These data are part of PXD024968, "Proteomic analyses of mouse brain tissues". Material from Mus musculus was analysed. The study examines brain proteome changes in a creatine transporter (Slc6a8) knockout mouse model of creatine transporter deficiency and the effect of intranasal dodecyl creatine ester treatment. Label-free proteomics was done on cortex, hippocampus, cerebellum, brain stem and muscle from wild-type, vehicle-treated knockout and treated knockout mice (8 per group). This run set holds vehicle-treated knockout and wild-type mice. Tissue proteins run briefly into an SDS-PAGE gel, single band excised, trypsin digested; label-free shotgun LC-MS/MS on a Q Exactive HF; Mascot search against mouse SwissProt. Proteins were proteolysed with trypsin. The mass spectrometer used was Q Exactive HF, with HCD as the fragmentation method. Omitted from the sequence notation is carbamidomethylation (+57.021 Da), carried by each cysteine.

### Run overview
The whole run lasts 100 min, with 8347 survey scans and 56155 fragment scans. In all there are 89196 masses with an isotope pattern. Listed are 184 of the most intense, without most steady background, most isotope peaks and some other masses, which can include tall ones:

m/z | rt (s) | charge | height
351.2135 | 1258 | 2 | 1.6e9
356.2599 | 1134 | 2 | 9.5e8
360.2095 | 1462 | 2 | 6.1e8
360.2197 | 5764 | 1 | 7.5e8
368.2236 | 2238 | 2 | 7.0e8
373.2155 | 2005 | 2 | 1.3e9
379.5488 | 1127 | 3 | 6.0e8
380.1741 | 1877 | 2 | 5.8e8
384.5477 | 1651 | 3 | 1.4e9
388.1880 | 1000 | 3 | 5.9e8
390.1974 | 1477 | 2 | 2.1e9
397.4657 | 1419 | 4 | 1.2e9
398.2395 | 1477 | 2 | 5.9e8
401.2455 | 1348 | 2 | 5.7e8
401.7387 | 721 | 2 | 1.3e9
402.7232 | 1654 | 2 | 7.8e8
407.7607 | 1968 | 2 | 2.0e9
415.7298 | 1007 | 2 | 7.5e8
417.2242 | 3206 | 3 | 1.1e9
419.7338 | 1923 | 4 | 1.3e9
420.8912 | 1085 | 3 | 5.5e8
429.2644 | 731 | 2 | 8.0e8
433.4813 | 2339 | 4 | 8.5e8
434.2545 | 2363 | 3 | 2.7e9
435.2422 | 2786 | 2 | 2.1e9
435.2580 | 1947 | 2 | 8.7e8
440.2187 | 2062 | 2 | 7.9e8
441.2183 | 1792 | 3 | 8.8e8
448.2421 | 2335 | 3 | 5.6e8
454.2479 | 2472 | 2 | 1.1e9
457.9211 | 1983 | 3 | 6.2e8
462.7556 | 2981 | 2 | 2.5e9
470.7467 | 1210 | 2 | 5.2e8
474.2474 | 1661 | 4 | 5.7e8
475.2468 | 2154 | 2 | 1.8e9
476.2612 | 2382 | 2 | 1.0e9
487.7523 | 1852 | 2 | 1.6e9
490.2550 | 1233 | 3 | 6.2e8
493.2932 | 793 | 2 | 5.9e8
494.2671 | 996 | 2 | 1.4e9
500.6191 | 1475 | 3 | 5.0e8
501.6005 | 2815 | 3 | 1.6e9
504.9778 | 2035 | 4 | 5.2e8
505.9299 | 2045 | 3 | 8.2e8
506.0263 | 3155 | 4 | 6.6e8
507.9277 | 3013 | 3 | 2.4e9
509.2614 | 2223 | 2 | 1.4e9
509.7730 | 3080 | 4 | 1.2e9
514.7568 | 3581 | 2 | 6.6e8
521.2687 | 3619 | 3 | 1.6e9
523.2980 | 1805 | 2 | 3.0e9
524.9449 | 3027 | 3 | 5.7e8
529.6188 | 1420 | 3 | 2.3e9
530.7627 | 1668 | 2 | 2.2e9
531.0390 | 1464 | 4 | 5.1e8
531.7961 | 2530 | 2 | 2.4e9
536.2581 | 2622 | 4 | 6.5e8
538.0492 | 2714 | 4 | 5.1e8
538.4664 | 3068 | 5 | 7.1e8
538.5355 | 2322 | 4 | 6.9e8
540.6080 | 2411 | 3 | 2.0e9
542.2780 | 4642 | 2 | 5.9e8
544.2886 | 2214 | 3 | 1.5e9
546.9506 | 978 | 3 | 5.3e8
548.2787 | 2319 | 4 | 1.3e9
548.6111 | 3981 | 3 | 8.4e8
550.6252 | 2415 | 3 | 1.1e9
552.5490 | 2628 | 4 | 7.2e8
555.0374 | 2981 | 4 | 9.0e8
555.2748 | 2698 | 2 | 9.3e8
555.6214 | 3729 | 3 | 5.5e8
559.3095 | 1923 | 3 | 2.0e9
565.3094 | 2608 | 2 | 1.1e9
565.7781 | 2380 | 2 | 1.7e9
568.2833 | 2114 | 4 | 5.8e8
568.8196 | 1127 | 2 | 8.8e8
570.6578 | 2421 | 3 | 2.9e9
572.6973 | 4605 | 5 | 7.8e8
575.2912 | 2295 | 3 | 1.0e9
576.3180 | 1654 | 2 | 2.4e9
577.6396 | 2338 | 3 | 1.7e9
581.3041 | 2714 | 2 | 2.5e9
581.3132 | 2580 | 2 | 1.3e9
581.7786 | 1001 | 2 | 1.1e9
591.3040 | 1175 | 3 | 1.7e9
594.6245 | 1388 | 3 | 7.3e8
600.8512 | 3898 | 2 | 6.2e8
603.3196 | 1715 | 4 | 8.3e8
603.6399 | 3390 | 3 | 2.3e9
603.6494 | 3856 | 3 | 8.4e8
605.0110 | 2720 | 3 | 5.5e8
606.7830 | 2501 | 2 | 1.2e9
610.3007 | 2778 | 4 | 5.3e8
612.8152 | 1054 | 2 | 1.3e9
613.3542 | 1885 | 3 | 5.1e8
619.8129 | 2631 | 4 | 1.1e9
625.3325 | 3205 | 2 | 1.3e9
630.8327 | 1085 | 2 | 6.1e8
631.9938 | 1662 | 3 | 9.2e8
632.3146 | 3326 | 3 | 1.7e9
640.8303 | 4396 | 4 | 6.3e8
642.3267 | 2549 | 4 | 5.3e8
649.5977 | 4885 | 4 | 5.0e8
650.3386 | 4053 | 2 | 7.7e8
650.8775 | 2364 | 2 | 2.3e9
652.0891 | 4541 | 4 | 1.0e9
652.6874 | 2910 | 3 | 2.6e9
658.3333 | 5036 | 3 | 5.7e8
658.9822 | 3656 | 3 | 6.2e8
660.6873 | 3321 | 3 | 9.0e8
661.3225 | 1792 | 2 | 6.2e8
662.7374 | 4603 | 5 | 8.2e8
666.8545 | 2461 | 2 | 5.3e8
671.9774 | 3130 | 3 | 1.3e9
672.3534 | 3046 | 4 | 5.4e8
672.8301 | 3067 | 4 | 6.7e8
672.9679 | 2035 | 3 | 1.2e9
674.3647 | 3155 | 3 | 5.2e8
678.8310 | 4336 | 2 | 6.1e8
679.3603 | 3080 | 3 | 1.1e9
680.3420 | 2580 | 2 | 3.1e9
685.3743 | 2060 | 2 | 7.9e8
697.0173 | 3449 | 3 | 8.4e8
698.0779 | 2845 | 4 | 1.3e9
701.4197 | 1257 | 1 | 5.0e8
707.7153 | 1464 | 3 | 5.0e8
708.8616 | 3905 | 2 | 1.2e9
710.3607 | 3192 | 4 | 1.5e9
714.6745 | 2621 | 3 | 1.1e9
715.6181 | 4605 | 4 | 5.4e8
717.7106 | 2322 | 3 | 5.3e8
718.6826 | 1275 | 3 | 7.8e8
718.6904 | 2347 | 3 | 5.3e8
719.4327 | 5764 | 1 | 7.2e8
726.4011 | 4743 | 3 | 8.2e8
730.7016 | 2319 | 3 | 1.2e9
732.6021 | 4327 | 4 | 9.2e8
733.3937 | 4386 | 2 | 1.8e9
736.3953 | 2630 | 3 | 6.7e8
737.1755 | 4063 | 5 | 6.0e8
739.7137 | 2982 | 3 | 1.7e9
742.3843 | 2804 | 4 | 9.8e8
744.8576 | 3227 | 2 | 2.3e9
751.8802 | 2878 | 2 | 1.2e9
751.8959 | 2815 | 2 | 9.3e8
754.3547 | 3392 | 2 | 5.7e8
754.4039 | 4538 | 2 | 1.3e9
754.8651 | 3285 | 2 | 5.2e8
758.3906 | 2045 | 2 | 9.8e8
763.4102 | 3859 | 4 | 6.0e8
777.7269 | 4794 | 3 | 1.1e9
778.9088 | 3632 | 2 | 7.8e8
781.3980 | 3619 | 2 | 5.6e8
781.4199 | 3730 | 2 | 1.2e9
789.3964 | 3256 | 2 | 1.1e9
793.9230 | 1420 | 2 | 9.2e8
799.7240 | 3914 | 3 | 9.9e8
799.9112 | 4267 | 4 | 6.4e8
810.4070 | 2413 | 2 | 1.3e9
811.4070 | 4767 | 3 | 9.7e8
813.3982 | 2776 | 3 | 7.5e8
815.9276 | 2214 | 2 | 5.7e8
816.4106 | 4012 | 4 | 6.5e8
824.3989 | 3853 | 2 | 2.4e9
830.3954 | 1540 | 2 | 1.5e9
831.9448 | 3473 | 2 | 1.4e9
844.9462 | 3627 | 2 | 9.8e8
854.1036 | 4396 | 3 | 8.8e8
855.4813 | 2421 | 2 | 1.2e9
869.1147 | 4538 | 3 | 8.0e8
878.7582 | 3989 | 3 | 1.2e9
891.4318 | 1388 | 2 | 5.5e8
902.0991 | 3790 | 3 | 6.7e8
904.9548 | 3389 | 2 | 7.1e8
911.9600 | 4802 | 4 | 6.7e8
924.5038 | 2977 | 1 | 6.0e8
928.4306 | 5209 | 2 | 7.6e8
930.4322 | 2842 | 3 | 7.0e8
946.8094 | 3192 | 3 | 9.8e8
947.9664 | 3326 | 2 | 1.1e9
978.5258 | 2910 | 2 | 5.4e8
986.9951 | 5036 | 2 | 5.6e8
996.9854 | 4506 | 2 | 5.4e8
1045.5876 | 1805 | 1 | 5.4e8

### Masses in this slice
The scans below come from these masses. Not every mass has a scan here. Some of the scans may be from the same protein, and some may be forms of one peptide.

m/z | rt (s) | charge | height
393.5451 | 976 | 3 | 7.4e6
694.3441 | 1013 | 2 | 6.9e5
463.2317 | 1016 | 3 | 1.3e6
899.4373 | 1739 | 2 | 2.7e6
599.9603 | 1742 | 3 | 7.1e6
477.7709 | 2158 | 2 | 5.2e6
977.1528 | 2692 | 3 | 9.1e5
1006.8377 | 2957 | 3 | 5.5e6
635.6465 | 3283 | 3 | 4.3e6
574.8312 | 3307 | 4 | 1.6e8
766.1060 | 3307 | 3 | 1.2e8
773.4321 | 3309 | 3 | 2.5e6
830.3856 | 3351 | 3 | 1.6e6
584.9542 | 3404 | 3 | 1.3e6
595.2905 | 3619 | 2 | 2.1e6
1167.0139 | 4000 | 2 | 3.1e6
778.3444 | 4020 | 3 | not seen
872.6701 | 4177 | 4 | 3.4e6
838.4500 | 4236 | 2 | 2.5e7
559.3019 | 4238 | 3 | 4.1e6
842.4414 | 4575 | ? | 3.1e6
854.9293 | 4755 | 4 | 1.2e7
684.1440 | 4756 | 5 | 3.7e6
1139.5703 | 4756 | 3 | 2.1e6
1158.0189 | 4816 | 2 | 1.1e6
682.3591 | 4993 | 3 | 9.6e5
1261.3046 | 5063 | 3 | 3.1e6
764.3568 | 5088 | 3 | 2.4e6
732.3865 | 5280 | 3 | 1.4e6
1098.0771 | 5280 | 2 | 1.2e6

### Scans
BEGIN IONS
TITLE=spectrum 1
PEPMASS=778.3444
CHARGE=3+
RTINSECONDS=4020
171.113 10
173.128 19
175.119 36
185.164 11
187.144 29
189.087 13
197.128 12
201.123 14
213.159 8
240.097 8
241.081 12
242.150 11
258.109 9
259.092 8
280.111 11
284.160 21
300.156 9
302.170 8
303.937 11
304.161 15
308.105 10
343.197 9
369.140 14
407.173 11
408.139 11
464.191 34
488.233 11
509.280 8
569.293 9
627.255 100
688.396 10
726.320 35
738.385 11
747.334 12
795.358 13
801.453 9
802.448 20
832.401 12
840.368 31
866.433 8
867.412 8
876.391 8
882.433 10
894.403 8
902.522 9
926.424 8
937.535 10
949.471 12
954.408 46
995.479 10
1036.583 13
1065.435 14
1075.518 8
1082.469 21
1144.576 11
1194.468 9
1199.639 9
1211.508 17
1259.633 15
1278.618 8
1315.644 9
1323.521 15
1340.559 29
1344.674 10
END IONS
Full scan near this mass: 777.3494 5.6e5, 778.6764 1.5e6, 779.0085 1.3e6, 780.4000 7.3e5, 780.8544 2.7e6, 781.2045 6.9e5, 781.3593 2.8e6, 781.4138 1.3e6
Peaks accounted for: {"y1 +R": 175.119, "y2 +E": 304.161, "y3 +C": 464.191, "y4 +Y": 627.255, "y5 +V": 726.320, "y6 +N": 840.368, "y7 +N": 954.408, "y8 +Q": 1082.469, "y9 +E": 1211.508, "y10 +E": 1340.559, "b2 +TS": 189.087, "b3 +L": 302.170, "b5 +AD": 488.233, "b7 +VC": 747.334, "b8 +F": 894.403, "y8-NH3": 1065.435, "y10-NH3": 1323.521, "b3-H2O": 284.160, "b6-H2O": 569.293, "b8-H2O": 876.391, "internal SL-CO": 173.128, "internal SL": 201.123, "internal EQ-H2O": 240.097, "internal EE-H2O": 241.081, "internal EQ": 258.109, "internal EE": 259.092, "internal CF-CO": 280.111, "internal LAD": 300.156, "internal CF": 308.105, "internal VCF": 407.173}
Call: TSLADVCFVEEQNNVYCER - high, 99%

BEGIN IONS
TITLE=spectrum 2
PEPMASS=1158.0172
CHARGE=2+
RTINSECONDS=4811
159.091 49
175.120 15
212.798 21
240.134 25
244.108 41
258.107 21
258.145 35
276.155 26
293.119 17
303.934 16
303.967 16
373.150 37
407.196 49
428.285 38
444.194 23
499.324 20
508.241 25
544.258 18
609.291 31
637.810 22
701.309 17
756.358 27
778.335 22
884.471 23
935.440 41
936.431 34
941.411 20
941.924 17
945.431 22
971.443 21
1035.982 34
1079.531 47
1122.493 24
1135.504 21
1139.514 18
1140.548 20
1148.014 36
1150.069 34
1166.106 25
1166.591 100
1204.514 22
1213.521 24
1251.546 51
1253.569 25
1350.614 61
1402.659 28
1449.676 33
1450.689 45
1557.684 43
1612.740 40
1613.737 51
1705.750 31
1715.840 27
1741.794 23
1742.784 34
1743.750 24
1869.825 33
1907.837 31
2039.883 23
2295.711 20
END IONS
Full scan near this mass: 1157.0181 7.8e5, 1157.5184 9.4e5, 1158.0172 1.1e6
Peaks accounted for: {"y2 +EK": 276.155, "y3 +M": 407.196, "y4 +T": 508.241, "y5 +T": 609.291, "y6 +F": 756.358, "y15": 1743.750, "y17++ +GA": 936.431, "b2 +WG": 244.108, "b3 +E": 373.150, "b4 +A": 444.194, "b19": 2039.883, "y2-H2O": 258.145, "internal GEA": 258.107, "immonium W": 159.091}
Call: WGEAGAEYVVESTGVFTTMEK with an aluminium ion in place of three protons (+23.958 Da) (unlocalised) - low, 40%

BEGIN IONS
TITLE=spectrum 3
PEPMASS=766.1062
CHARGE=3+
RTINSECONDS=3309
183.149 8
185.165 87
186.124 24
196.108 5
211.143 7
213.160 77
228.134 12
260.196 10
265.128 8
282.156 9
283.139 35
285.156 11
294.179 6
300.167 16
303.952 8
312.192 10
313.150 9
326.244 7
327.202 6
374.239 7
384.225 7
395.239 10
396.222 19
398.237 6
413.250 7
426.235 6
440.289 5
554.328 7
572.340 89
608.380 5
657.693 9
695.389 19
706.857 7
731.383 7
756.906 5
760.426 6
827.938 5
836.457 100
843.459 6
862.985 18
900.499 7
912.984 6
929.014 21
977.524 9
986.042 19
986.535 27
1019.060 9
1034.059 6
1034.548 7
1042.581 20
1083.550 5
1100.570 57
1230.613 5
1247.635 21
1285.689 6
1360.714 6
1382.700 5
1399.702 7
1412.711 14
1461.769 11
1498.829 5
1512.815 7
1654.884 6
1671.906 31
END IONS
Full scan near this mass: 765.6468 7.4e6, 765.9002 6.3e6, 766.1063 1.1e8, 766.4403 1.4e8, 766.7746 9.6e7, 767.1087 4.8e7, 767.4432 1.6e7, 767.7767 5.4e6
Peaks accounted for: {"y2 +IK": 260.196, "y3 +N": 374.239, "y5 +PT": 572.340, "y7 +RD": 843.459, "y9 +QE": 1100.570, "y10 +F": 1247.635, "y11 +I": 1360.714, "y12 +T": 1461.769, "y12++": 731.383, "y14 +PI": 1671.906, "y14++": 836.457, "y15++ +K": 900.499, "y16++ +G": 929.014, "y17++ +N": 986.042, "y17+++": 657.693, "y18++ +I": 1042.581, "y18+++": 695.389, "b2 +LV": 213.160, "b3 +I": 326.244, "b4 +N": 440.289, "b15++": 862.985, "b18++ +PTN": 1019.060, "y5-H2O": 554.328, "y9-NH3": 1083.550, "y10-NH3": 1230.613, "y14-NH3": 1654.884, "y14-NH3++": 827.938, "y17-NH3++": 977.524, "y18-NH3++": 1034.059, "b6-NH3": 608.380, "a2": 185.165, "p-NH3+++": 760.426, "internal PI-CO": 183.149, "internal GK": 186.124, "internal PI": 211.143, "internal IN": 228.134, "internal ING": 285.156, "internal PIT-H2O": 294.179, "internal NGK": 300.167, "internal PIT": 312.192, "internal PTN": 313.150, "internal VIN": 327.202, "internal VING": 384.225, "internal INGK": 413.250, "internal PTNI": 426.235, "y17++ M+1": 986.535}
Call: LVINGKPITIFQERDPTNIK - high, 99%

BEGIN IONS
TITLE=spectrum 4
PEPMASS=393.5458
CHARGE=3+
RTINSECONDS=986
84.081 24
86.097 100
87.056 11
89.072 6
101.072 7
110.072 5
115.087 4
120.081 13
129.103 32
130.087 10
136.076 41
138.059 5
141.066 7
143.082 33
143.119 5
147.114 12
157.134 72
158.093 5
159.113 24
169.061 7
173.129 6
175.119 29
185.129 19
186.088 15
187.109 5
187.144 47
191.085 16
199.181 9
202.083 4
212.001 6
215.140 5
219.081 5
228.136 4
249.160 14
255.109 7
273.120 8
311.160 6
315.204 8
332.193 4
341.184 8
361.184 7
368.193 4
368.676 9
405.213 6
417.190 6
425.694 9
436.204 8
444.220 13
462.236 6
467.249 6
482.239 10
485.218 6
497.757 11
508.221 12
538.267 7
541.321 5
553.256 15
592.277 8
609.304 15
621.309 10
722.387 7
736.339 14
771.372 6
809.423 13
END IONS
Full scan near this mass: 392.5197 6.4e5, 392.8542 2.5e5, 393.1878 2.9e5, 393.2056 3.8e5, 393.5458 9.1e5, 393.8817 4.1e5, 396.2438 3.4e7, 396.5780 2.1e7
Peaks accounted for: none made
Call: unidentified

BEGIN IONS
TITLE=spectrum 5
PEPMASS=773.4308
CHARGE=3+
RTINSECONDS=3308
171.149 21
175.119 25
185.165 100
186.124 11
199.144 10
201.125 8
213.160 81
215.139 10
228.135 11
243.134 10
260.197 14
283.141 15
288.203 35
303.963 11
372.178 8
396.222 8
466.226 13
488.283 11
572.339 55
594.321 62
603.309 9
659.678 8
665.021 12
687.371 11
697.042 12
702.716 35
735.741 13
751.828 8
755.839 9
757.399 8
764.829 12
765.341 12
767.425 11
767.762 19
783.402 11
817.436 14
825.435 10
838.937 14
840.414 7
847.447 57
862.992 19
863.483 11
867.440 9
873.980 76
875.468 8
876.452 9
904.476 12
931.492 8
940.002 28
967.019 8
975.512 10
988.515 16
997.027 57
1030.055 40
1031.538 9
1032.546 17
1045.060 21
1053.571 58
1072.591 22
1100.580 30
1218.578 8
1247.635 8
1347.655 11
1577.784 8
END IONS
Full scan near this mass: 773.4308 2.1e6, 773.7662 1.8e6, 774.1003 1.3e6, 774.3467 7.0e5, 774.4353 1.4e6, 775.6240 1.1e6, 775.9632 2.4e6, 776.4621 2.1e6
Peaks accounted for: none made
Call: not identified

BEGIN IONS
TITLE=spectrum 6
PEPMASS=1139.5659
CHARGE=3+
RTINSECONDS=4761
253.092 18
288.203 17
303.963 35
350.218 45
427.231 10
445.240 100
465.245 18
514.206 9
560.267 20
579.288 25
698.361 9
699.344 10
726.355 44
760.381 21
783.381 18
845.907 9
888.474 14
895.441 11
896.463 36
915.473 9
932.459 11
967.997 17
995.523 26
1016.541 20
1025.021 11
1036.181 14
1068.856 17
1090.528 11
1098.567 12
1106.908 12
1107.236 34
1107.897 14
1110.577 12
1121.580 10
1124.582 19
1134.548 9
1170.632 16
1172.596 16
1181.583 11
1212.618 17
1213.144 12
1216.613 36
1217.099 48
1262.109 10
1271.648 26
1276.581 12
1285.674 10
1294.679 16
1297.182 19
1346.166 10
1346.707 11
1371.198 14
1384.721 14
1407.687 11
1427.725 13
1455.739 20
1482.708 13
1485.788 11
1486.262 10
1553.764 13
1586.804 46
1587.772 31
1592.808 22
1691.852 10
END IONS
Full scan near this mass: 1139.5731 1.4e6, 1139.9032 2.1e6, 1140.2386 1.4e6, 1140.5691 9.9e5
Peaks accounted for: {"y5": 445.240, "y6 +D": 560.267, "y8 +TV": 760.381, "y9 +K": 888.474, "y10 +Q": 1016.541, "y14": 1482.708, "y15 +A": 1553.764, "y16++ +H": 845.907, "y17++ +V": 895.441, "y26++": 1346.166, "y30+++": 1068.856, "b3 +VIH": 350.218, "b4 +D": 465.245, "b5 +N": 579.288, "b6 +F": 726.355, "b7 +G": 783.381, "b8 +I": 896.463, "b9 +V": 995.523, "b10 +E": 1124.582, "b11 +G": 1181.583, "b12 +L": 1294.679, "b17++": 932.459, "b18++ +A": 967.997, "b21++ +ITA": 1110.577, "y5-H2O": 427.231, "y12-H3PO4": 1170.632, "y13-H3PO4": 1271.648, "y14-H3PO4": 1384.721, "y16-H3PO4": 1592.808, "y26-H3PO4++": 1297.182, "y28-H3PO4++": 1427.725, "b13-H2O": 1407.687, "b25-NH3++": 1371.198, "b31-H3PO4++": 1586.804, "a6": 698.361, "p-H3PO4+++": 1106.908, "internal HD": 253.092, "internal HDNF": 514.206, "p-H3PO4+++ M+1": 1107.236}
Call: VIHDNFGIVEGLMTTVHAITAT(ph)QKTVDGPSGK - fairly high, 85%; alternatively VIHDNFGIVEGLMTTVHAIT(ph)ATQKTVDGPSGK - very low, 10%

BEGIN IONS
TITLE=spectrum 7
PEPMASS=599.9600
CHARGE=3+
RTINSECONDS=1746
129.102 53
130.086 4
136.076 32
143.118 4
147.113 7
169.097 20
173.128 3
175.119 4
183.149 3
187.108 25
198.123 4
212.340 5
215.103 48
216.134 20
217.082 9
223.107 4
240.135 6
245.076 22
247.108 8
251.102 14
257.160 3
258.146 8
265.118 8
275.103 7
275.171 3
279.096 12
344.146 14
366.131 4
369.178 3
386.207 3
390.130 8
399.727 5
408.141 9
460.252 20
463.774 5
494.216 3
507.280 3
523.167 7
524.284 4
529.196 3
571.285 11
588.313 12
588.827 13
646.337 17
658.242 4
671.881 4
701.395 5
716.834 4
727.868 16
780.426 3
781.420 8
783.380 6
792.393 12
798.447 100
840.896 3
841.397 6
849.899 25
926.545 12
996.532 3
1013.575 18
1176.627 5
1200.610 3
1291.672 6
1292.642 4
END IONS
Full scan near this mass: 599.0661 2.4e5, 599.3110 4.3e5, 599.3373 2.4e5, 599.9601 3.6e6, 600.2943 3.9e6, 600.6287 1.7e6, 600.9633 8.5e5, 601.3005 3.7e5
Peaks accounted for: {"y1 +K": 147.113, "y2 +Q": 275.171, "y4 +GQ": 460.252, "y5 +Q": 588.313, "y6 +I": 701.395, "y7 +P": 798.447, "y7++": 399.727, "y8 +K": 926.545, "y8++": 463.774, "y9 +S": 1013.575, "y10 +Y": 1176.627, "y10++": 588.827, "y11 +D": 1291.672, "y11++": 646.337, "y12++ +Y": 727.868, "y13++ +E": 792.393, "y14++ +D": 849.899, "b2 +VD": 215.103, "b3 +E": 344.146, "y1-H2O": 129.102, "y1-NH3": 130.086, "y2-H2O": 257.160, "y2-NH3": 258.146, "y3-NH3": 386.207, "y5-NH3": 571.285, "y7-NH3": 781.420, "y13-H2O++": 783.380, "y14-H2O++": 840.896, "y14-NH3++": 841.397, "a2": 187.108, "internal SK-H2O": 198.123, "internal SK": 216.134, "internal DE-CO": 217.082, "internal YS-CO": 223.107, "internal DE": 245.076, "internal YS": 251.102, "internal YD": 279.096, "internal DYS": 366.131, "internal DEY-H2O": 390.130, "internal DEY": 408.141, "internal DEYD": 523.167, "internal PIQGQ": 524.284, "internal YDYS": 529.196, "immonium Y": 136.076}
Call: VDEYDYSKPIQGQQK - high, 99%

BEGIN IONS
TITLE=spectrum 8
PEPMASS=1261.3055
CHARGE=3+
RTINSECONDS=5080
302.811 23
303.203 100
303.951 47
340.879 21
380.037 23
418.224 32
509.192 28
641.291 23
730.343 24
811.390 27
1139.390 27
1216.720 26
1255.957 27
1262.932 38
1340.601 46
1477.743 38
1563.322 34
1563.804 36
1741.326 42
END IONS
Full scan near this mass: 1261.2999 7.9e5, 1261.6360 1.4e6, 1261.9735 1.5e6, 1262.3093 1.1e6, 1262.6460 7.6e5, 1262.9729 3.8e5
Peaks accounted for: none made
Call: unidentified

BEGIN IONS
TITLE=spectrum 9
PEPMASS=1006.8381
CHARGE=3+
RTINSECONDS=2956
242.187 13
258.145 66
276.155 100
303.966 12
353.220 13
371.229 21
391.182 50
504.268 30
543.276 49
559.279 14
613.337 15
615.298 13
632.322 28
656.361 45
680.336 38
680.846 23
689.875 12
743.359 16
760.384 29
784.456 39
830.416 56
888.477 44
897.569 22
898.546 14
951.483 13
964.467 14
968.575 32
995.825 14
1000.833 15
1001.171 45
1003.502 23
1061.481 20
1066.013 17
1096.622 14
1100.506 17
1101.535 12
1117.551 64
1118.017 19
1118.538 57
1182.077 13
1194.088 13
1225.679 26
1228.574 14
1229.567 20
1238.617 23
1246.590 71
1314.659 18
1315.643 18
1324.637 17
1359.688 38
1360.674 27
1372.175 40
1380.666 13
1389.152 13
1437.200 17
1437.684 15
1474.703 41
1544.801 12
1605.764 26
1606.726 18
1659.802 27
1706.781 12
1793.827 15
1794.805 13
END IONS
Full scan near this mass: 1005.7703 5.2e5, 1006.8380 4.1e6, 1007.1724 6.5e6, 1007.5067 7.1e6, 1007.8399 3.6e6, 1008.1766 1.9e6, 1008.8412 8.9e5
Peaks accounted for: {"y9": 1118.538, "y10 +Q": 1246.590, "y11 +I": 1359.688, "y11++": 680.336, "y12 +D": 1474.703, "b13": 1544.801, "b14 +D": 1659.802, "b14++": 830.416, "b22++": 1314.659, "y10-H2O": 1228.574, "y10-NH3": 1229.567, "y10-NH3++": 615.298, "p-H2O+++": 1000.833, "p-NH3+++": 1001.171, "internal KEI": 371.229}
Call: RKEITSHFQ(deam)TTLTDIQTQIEQQSER - very low, 35%; alternatively R(cit)KEITSHFQTTLTDIQTQIEQQSER - very low, 20%

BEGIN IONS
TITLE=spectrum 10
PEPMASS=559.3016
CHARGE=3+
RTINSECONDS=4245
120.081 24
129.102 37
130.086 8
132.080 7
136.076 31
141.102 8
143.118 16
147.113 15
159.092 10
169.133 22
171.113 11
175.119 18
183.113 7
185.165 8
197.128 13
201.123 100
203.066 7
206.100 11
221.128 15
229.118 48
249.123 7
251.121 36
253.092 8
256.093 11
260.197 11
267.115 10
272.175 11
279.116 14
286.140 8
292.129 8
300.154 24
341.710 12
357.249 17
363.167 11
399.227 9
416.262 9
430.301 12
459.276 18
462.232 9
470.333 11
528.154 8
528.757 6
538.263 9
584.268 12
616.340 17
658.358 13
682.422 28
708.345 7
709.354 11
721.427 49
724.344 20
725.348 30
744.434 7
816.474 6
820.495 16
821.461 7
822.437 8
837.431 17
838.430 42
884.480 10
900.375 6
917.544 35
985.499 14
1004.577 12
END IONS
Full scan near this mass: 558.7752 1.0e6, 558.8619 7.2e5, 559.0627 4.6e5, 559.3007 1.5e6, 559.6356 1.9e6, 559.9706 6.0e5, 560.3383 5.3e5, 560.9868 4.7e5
Peaks accounted for: {"y1 +K": 147.113, "y2 +I": 260.197, "y4 +AV": 430.301, "y6 +YQ": 721.427, "y7 +V": 820.495, "y8 +P": 917.544, "y8++": 459.276, "y9 +S": 1004.577, "b2 +DL": 229.118, "b3 +A": 300.154, "b4 +V": 399.227, "y1-H2O": 129.102, "y1-NH3": 130.086, "a2": 201.123, "internal AVD": 286.140, "internal YQA": 363.167, "internal VYQA": 462.232, "internal PVYQAV": 658.358, "immonium Y": 136.076}
Call: DLAVDSASPVYQAVIK - high, 99%

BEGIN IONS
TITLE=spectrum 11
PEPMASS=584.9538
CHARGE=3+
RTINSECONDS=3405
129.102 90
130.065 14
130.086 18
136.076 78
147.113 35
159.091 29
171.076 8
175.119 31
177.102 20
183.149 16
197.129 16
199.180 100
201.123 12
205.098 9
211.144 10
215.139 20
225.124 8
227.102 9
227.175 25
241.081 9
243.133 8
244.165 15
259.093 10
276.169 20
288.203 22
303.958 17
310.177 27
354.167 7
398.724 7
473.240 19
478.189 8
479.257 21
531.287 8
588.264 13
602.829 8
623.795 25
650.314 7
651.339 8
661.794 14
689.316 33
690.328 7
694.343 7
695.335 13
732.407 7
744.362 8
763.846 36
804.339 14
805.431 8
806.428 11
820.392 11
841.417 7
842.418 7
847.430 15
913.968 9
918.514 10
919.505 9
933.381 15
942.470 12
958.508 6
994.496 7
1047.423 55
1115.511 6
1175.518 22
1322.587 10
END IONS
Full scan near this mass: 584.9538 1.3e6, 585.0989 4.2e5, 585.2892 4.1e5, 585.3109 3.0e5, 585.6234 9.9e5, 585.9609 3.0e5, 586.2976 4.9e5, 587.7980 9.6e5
Peaks accounted for: {"y1 +K": 147.113, "y2 +Y": 310.177, "y3 +Y": 473.240, "y5 +SE": 689.316, "y6 +D": 804.339, "y7 +E": 933.381, "y8 +N": 1047.423, "y9 +K": 1175.518, "y9++": 588.264, "y10 +F": 1322.587, "y10++": 661.794, "y12++ +GF": 763.846, "y13++ +L": 820.392, "b2 +LL": 227.175, "y1-H2O": 129.102, "y1-NH3": 130.086, "a2": 199.180, "internal GF-CO": 177.102, "internal GF": 205.098, "internal FK": 276.169, "immonium Y": 136.076}
Call: LLGFFKNEDSEYYK - high, 99%

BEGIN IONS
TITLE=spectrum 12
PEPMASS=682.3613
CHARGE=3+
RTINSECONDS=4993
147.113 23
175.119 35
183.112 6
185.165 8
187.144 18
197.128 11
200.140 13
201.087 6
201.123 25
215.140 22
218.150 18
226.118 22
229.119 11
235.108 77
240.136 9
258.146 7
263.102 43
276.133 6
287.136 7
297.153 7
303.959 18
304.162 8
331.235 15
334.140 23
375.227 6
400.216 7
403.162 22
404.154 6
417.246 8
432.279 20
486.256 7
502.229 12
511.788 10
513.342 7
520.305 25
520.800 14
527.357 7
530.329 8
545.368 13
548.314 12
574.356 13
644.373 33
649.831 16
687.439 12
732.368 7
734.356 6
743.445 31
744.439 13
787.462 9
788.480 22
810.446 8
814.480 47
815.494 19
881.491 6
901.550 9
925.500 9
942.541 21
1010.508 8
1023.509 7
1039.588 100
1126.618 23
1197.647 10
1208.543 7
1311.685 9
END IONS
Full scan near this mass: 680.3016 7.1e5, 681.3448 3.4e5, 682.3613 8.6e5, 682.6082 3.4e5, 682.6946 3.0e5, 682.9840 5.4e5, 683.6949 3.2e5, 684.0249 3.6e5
Peaks accounted for: {"y1 +R": 175.119, "y2 +E": 304.162, "y3 +L": 417.246, "y4 +L": 530.329, "y5 +N": 644.373, "y6 +V": 743.445, "y7 +A": 814.480, "y8 +Q": 942.541, "y9 +P": 1039.588, "y9++": 520.305, "y10 +S": 1126.618, "y11 +A": 1197.647, "b2 +DF": 263.102, "b3 +A": 334.140, "y2-NH3": 287.136, "y3-NH3": 400.216, "y8-NH3": 925.500, "y9-NH3++": 511.788, "b4-H2O": 403.162, "b5-H2O": 502.229, "a2": 235.108, "internal LT-CO": 187.144, "internal LT-H2O": 197.128, "internal LT": 215.140, "internal PQ": 226.118, "internal ASV-H2O": 240.136, "internal ASV": 258.146, "internal PQA": 297.153}
Call: DFASVLTNASPQAVNLLER - high, 99%

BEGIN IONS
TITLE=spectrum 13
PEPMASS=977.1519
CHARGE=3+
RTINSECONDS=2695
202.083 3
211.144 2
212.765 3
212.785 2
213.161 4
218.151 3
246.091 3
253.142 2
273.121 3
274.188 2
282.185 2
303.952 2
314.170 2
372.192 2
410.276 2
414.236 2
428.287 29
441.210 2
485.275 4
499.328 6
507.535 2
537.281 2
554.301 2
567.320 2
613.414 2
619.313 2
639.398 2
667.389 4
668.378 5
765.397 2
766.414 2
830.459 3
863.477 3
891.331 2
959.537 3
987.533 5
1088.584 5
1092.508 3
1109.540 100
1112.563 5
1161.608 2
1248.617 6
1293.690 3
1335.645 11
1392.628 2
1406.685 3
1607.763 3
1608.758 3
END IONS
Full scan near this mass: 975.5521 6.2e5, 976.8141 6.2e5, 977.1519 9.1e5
Peaks accounted for: none made
Call: no confident match

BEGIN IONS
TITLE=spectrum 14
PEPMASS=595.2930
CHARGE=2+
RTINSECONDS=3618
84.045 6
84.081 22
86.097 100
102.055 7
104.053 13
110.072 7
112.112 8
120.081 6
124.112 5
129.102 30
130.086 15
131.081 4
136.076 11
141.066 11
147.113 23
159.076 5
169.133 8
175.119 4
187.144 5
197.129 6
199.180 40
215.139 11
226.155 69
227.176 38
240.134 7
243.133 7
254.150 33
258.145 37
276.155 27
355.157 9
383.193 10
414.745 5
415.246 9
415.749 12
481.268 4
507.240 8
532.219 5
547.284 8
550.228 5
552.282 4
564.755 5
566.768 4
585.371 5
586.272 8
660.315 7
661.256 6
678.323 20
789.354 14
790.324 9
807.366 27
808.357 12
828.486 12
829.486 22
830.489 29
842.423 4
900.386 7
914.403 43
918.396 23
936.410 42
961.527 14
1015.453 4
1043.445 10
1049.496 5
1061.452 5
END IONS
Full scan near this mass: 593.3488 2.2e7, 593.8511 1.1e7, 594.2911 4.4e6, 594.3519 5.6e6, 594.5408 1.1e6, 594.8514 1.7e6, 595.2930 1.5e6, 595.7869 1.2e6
Peaks accounted for: none made
Call: no peptide assigned

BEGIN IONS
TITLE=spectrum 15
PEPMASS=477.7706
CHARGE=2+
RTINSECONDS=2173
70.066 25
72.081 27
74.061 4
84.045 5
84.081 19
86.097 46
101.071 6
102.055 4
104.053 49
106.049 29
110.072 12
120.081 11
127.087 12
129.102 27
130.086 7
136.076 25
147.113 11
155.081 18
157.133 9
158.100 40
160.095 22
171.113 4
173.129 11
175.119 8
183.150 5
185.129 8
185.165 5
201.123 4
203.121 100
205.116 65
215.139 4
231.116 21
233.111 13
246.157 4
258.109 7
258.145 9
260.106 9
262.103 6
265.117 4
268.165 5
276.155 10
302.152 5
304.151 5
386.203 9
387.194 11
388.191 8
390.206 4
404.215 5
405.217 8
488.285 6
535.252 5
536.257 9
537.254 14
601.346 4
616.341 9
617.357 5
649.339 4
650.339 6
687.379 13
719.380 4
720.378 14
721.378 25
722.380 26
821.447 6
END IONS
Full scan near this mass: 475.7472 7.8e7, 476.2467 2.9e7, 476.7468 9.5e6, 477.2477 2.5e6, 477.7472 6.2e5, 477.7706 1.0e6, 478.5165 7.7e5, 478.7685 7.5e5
Peaks accounted for: {"y1 +R": 175.119, "y2 +A": 246.157, "y4 +IE": 488.285, "y5 +Q": 616.341, "y6 +A": 687.379, "b2 +GP": 155.081, "b3 +L": 268.165, "a2": 127.087, "immonium P": 70.066, "immonium E-H2O": 84.045, "immonium L/I": 86.097, "immonium Q": 101.071, "immonium E": 102.055}
Call: GPLAQIEAR - high, 99%

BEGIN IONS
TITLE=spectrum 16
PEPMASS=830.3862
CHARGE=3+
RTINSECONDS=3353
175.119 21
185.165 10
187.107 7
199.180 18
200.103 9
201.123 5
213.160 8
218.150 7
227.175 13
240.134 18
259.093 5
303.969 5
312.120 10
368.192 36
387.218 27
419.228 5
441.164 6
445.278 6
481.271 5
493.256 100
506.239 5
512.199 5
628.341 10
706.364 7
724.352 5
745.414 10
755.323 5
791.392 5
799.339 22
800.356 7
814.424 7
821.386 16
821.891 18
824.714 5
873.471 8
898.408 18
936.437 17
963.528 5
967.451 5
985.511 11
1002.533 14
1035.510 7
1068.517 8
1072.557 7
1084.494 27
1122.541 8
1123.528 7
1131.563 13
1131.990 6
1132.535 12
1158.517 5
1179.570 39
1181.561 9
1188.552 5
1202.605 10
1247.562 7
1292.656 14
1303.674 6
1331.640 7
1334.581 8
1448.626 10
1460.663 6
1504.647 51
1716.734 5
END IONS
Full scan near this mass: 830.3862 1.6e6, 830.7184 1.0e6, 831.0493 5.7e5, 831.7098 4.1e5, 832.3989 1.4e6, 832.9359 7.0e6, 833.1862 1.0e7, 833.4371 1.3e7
Peaks accounted for: {"y1 +R": 175.119, "y6++": 387.218, "y8 +PD": 985.511, "y8++": 493.256, "y19++": 1131.990, "y20++ +L": 1188.552, "b2 +IL": 227.175, "b9": 967.451, "b13": 1504.647, "b15 +PD": 1716.734, "a2": 199.180, "p-NH3+++": 824.714}
Call: ILAQMTGTEYMQDPDEEALRR with a sodium ion in place of a proton (+21.982 Da) (unlocalised) - low, 40%

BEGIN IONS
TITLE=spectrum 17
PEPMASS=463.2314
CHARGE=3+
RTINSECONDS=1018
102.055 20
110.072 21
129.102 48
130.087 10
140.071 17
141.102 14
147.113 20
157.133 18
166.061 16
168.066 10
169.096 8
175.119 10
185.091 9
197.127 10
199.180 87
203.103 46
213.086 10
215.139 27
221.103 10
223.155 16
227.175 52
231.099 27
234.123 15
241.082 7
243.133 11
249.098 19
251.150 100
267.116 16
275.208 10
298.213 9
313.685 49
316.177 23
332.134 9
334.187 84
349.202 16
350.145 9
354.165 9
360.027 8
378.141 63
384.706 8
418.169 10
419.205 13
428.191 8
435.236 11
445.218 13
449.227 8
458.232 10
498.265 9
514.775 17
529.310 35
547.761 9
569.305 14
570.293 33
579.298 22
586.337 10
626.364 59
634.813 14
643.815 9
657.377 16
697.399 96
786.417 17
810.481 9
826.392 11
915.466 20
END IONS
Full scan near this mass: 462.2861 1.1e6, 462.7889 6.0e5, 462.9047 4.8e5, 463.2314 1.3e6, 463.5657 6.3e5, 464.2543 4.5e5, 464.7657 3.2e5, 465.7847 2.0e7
Peaks accounted for: {"y1 +K": 147.113, "y6": 786.417, "y8++ +EL": 514.775, "y9++ +E": 579.298, "y10++ +E": 643.815, "b2 +TE": 231.099, "y1-H2O": 129.102, "y1-NH3": 130.087, "y6-H2O++": 384.706, "y9-H2O++": 570.293, "y10-H2O++": 634.813, "b2-H2O": 213.086, "b7-H2O": 826.392, "a2": 203.103, "immonium E": 102.055, "immonium H": 110.072}
Call: TEEELLEIM(ox)HK - fairly high, 95%

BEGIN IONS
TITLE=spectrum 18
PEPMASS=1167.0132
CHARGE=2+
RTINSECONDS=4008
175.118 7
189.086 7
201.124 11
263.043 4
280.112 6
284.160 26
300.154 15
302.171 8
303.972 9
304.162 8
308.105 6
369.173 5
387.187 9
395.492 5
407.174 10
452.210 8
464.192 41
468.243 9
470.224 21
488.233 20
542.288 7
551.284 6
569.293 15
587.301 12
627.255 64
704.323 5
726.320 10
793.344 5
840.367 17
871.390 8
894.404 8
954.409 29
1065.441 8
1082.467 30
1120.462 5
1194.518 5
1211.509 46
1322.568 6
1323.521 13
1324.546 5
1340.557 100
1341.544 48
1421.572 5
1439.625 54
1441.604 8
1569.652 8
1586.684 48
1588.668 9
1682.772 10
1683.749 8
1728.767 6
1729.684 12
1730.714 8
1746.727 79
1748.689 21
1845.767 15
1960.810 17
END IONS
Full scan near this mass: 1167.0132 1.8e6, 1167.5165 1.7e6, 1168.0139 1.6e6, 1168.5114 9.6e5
The same neutral mass as scan 1, at another charge and at about the same time. The peaks in common include scan 1's y3, y4, y5, y6, y7, y8, y9 and y10.
Peaks accounted for: {"y1 +R": 175.118, "y2 +E": 304.162, "y3 +C": 464.192, "y4 +Y": 627.255, "y5 +V": 726.320, "y6 +N": 840.367, "y7 +N": 954.409, "y8 +Q": 1082.467, "y9 +E": 1211.509, "y10 +E": 1340.557, "y11 +V": 1439.625, "y12 +F": 1586.684, "y13 +C": 1746.727, "y14 +V": 1845.767, "y15 +D": 1960.810, "b2 +TS": 189.086, "b3 +L": 302.171, "b5 +AD": 488.233, "b6 +V": 587.301, "b8 +CF": 894.404, "y8-NH3": 1065.441, "y10-NH3": 1323.521, "y12-NH3": 1569.652, "y13-NH3": 1729.684, "b3-H2O": 284.160, "b5-H2O": 470.224, "b6-H2O": 569.293, "internal SL": 201.124, "internal CF-CO": 280.112, "internal LAD": 300.154, "internal CF": 308.105, "internal SLAD": 387.187, "internal VCF": 407.174}
Call: TSLADVCFVEEQNNVYCER - high, 99%

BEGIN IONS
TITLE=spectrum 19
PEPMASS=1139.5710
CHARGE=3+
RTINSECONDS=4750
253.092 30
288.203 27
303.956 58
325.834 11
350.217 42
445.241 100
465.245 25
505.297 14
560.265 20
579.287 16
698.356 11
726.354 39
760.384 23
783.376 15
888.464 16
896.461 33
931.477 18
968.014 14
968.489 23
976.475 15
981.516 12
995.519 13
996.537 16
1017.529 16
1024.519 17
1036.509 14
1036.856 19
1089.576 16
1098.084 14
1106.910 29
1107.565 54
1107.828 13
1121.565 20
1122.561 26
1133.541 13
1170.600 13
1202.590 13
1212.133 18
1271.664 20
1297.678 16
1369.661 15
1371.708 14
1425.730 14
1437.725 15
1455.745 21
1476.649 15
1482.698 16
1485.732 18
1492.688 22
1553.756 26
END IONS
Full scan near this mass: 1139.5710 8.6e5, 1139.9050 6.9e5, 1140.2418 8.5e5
The same precursor as scan 6 and at about the same time. Recurring here: scan 6's b8, b9, y5, y6, y8, y9, y14 and y15.
Peaks accounted for: {"y5": 445.241, "y6 +D": 560.265, "y8 +TV": 760.384, "y9 +K": 888.464, "y14": 1482.698, "y15 +A": 1553.756, "b3 +VIH": 350.217, "b4 +D": 465.245, "b5 +N": 579.287, "b6 +F": 726.354, "b7 +G": 783.376, "b8 +I": 896.461, "b9 +V": 995.519, "b13": 1425.730, "b19++": 1024.519, "y12-H3PO4": 1170.600, "y13-H3PO4": 1271.664, "y22-H3PO4++": 1098.084, "y23-H2O++": 1202.590, "y24-H3PO4++": 1212.133, "b27-H3PO4++": 1437.725, "a6": 698.356, "p-H3PO4+++": 1106.910, "internal HD": 253.092}
Call: VIHDNFGIVEGLMTTVHAITAT(ph)QKTVDGPSGK - medium, 75%; alternatively VIHDNFGIVEGLMTTVHAIT(ph)ATQKTVDGPSGK - very low, 20%

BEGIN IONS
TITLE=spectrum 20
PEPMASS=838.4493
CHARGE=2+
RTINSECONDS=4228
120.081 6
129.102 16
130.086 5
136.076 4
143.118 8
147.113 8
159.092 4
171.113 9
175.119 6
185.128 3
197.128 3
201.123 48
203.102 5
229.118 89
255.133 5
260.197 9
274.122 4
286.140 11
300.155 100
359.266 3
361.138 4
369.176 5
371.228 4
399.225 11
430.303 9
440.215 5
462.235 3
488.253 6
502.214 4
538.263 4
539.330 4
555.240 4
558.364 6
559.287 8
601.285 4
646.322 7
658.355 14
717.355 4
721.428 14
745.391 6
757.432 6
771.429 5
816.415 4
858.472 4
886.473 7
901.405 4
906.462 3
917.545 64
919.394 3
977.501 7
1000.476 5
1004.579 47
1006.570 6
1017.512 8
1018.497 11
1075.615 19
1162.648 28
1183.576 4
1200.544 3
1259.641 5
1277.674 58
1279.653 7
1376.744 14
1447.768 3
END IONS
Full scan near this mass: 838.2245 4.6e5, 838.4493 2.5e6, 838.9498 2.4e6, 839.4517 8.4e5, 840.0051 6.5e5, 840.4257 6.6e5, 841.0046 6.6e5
Same neutral mass as scan 10, in a different charge state and at about the same time. Recurring here: that scan's b3, b4, y1, y2, y4, y6, y8 and y9.
Peaks accounted for: {"y1 +K": 147.113, "y2 +I": 260.197, "y3 +V": 359.266, "y4 +A": 430.303, "y5 +Q": 558.364, "y6 +Y": 721.428, "y8 +PV": 917.545, "y9 +S": 1004.579, "y10 +A": 1075.615, "y11 +S": 1162.648, "y12 +D": 1277.674, "y13 +V": 1376.744, "y14 +A": 1447.768, "b2 +DL": 229.118, "b3 +A": 300.155, "b4 +V": 399.225, "b6 +DS": 601.285, "y1-H2O": 129.102, "y1-NH3": 130.086, "a2": 201.123, "a4": 371.228, "internal AV-CO": 143.118, "internal AV": 171.113, "internal LA": 185.128, "internal PV": 197.128, "internal AVD": 286.140, "internal DSAS": 361.138, "internal VYQA": 462.235, "internal PVYQ": 488.253, "internal PVYQA": 559.287, "internal PVYQAV": 658.355, "immonium Y": 136.076}
Call: DLAVDSASPVYQAVIK - high, 99%

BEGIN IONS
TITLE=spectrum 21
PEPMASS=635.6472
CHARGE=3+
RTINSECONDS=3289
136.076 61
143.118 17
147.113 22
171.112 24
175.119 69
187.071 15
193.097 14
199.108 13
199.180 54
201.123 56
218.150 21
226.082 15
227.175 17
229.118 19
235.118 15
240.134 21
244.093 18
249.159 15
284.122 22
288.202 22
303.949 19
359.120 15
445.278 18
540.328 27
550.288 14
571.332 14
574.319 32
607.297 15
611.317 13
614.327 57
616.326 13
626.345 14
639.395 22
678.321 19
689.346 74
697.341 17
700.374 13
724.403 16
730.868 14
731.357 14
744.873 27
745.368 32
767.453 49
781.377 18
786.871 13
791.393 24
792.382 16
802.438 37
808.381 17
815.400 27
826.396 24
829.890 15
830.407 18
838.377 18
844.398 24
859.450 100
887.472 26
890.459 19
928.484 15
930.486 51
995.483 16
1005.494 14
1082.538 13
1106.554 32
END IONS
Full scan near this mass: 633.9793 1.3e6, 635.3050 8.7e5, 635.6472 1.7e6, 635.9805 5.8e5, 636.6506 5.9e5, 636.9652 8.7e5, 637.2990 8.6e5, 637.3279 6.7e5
Peaks accounted for: none made
Call: unknown

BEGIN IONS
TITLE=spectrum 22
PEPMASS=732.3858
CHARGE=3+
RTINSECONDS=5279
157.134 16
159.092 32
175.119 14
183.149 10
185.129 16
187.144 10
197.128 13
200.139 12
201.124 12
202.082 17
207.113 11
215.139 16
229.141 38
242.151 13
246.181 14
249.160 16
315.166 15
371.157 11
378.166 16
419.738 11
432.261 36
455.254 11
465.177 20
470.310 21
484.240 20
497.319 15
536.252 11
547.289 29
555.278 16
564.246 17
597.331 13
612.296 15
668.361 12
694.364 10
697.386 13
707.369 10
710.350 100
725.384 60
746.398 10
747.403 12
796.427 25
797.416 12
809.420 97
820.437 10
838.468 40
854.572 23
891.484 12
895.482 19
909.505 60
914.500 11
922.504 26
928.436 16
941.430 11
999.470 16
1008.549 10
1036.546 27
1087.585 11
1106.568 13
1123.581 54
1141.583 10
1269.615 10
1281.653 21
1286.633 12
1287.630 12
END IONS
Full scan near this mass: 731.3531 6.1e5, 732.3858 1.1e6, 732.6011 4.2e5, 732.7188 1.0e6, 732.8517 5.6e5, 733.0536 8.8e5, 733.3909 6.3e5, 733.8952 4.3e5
Peaks accounted for: {"y2 +VK": 246.181, "y3 +W": 432.261, "y4 +D": 547.289, "y5 +Y": 710.350, "y6 +V": 809.420, "y7 +L": 922.504, "y8 +N": 1036.546, "y9 +S": 1123.581, "y10 +Y": 1286.633, "b5": 484.240, "b6 +L": 597.331, "b7 +A": 668.361, "b8 +G": 725.384, "b9 +L": 838.468, "b10 +A": 909.505, "y10-NH3": 1269.615, "b8-H2O": 707.369, "b12-H2O": 1141.583, "a2": 183.149, "a8": 697.386, "internal AL-CO": 157.134, "internal AL": 185.129, "internal SN": 202.082, "internal LAG": 242.151, "internal SNL": 315.166, "internal PDSA": 371.157, "internal VYD": 378.166, "internal YDW": 465.177, "internal PDSALA": 555.278, "internal VYDW": 564.246, "immonium W": 159.092, "y10 M+1": 1287.630}
Call: LPDSALAGLAYSNLVYDWVK - high, 99%

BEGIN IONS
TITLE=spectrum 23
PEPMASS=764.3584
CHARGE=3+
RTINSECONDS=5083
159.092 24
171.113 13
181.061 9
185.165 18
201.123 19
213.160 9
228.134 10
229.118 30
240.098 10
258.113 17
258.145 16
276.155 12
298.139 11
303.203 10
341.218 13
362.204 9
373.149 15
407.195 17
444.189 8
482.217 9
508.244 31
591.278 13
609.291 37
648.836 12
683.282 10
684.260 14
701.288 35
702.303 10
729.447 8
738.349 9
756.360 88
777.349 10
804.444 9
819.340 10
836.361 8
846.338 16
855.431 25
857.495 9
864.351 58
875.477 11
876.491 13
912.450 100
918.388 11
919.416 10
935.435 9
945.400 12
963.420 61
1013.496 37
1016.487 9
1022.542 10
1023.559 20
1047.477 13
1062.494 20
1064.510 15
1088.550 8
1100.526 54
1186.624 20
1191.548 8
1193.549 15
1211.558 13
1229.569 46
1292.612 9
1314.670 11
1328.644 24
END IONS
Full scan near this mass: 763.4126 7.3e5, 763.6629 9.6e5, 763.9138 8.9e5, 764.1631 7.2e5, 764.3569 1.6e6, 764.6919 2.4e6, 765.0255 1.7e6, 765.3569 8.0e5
Peaks accounted for: {"y2 +EK": 276.155, "y3 +M": 407.195, "y4 +T": 508.244, "y5 +T": 609.291, "y6 +F": 756.360, "y7 +V": 855.431, "y8 +G": 912.450, "y9 +T": 1013.496, "y10 +S": 1100.526, "y11 +E": 1229.569, "y12 +V": 1328.644, "b3 +WGE": 373.149, "b4 +A": 444.189, "b7 +GAE": 701.288, "b8 +Y": 864.351, "b9 +V": 963.420, "b10 +V": 1062.494, "y2-H2O": 258.145, "y5-H2O": 591.278, "y6-H2O": 738.349, "y11-H2O": 1211.558, "b7-H2O": 683.282, "b8-H2O": 846.338, "b9-H2O": 945.400, "a8": 836.361, "internal VE-CO": 201.123, "internal VE": 229.118, "immonium W": 159.092}
Call: WGEAGAEYVVESTGVFTTMEK - high, 99%

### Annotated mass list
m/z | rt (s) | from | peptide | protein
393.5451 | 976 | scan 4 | unlabelled | -
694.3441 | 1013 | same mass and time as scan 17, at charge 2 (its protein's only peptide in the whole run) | TEEELLEIM(ox)HK | Ces1f (rests on one peptide)
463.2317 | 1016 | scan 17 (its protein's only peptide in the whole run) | TEEELLEIM(ox)HK | Ces1f (rests on one peptide)
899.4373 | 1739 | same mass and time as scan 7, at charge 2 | VDEYDYSKPIQGQQK | Sdha
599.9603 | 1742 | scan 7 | VDEYDYSKPIQGQQK | Sdha
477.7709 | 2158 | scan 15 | GPLAQIEAR | Hhatl
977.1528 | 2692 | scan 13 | unlabelled | -
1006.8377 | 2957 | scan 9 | RKEITSHFQ(deam)TTLTDIQTQIEQQSER (only a guess) | Txlnb, if the peptide is right
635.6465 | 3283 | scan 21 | unlabelled | -
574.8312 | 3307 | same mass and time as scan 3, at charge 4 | LVINGKPITIFQERDPTNIK | Gapdh
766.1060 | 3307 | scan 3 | LVINGKPITIFQERDPTNIK | Gapdh
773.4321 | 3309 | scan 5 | unlabelled | -
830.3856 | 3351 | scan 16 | ILAQMTGTEYMQDPDEEALRR, carrying a sodium ion in place of a proton (+21.982 Da) at an undetermined site (only a guess) | Ldb3, if the peptide is right
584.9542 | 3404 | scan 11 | LLGFFKNEDSEYYK | Casq2
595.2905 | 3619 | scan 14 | unlabelled | -
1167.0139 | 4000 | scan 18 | TSLADVCFVEEQNNVYCER | Ldb3
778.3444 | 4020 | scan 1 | TSLADVCFVEEQNNVYCER | Ldb3
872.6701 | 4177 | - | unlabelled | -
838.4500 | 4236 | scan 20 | DLAVDSASPVYQAVIK | Ldb3
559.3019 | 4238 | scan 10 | DLAVDSASPVYQAVIK | Ldb3
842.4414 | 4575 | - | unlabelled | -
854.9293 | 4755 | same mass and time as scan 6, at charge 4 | VIHDNFGIVEGLMTTVHAITAT(ph)QKTVDGPSGK (site uncertain) | Gapdh
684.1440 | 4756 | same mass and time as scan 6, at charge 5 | VIHDNFGIVEGLMTTVHAITAT(ph)QKTVDGPSGK (site uncertain) | Gapdh
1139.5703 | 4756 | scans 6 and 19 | VIHDNFGIVEGLMTTVHAITAT(ph)QKTVDGPSGK (site uncertain) | Gapdh
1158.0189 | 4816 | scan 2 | WGEAGAEYVVESTGVFTTMEK + an aluminium ion in place of three protons (+23.958 Da) (site open) (only a guess) | Gapdh, if the peptide is right
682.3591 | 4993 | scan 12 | DFASVLTNASPQAVNLLER | Mapk12
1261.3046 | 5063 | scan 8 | unlabelled | -
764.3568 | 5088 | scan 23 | WGEAGAEYVVESTGVFTTMEK | Gapdh
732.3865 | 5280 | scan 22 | LPDSALAGLAYSNLVYDWVK | Hhatl
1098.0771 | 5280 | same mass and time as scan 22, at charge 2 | LPDSALAGLAYSNLVYDWVK | Hhatl

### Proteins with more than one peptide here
- Scans 1, 10, 18 and 20: 2 peptides of LIM domain-binding protein 3 (Ldb3, Q9JKS4). These scans cover residues 233-248 and 578-596 of its 723 residues. Scan 16 may belong here too.
- Scans 3, 6, 19 and 23: 3 peptides of Glyceraldehyde-3-phosphate dehydrogenase (Gapdh, P16858). These scans cover residues 65-105 and 161-192 of its 333 residues. Scan 2 may belong here too.
- Scans 15 and 22: 2 peptides of Protein-cysteine N-palmitoyltransferase HHAT-like protein (Hhatl, Q9D1G3). These scans cover residues 282-301 and 409-417 of its 503 residues.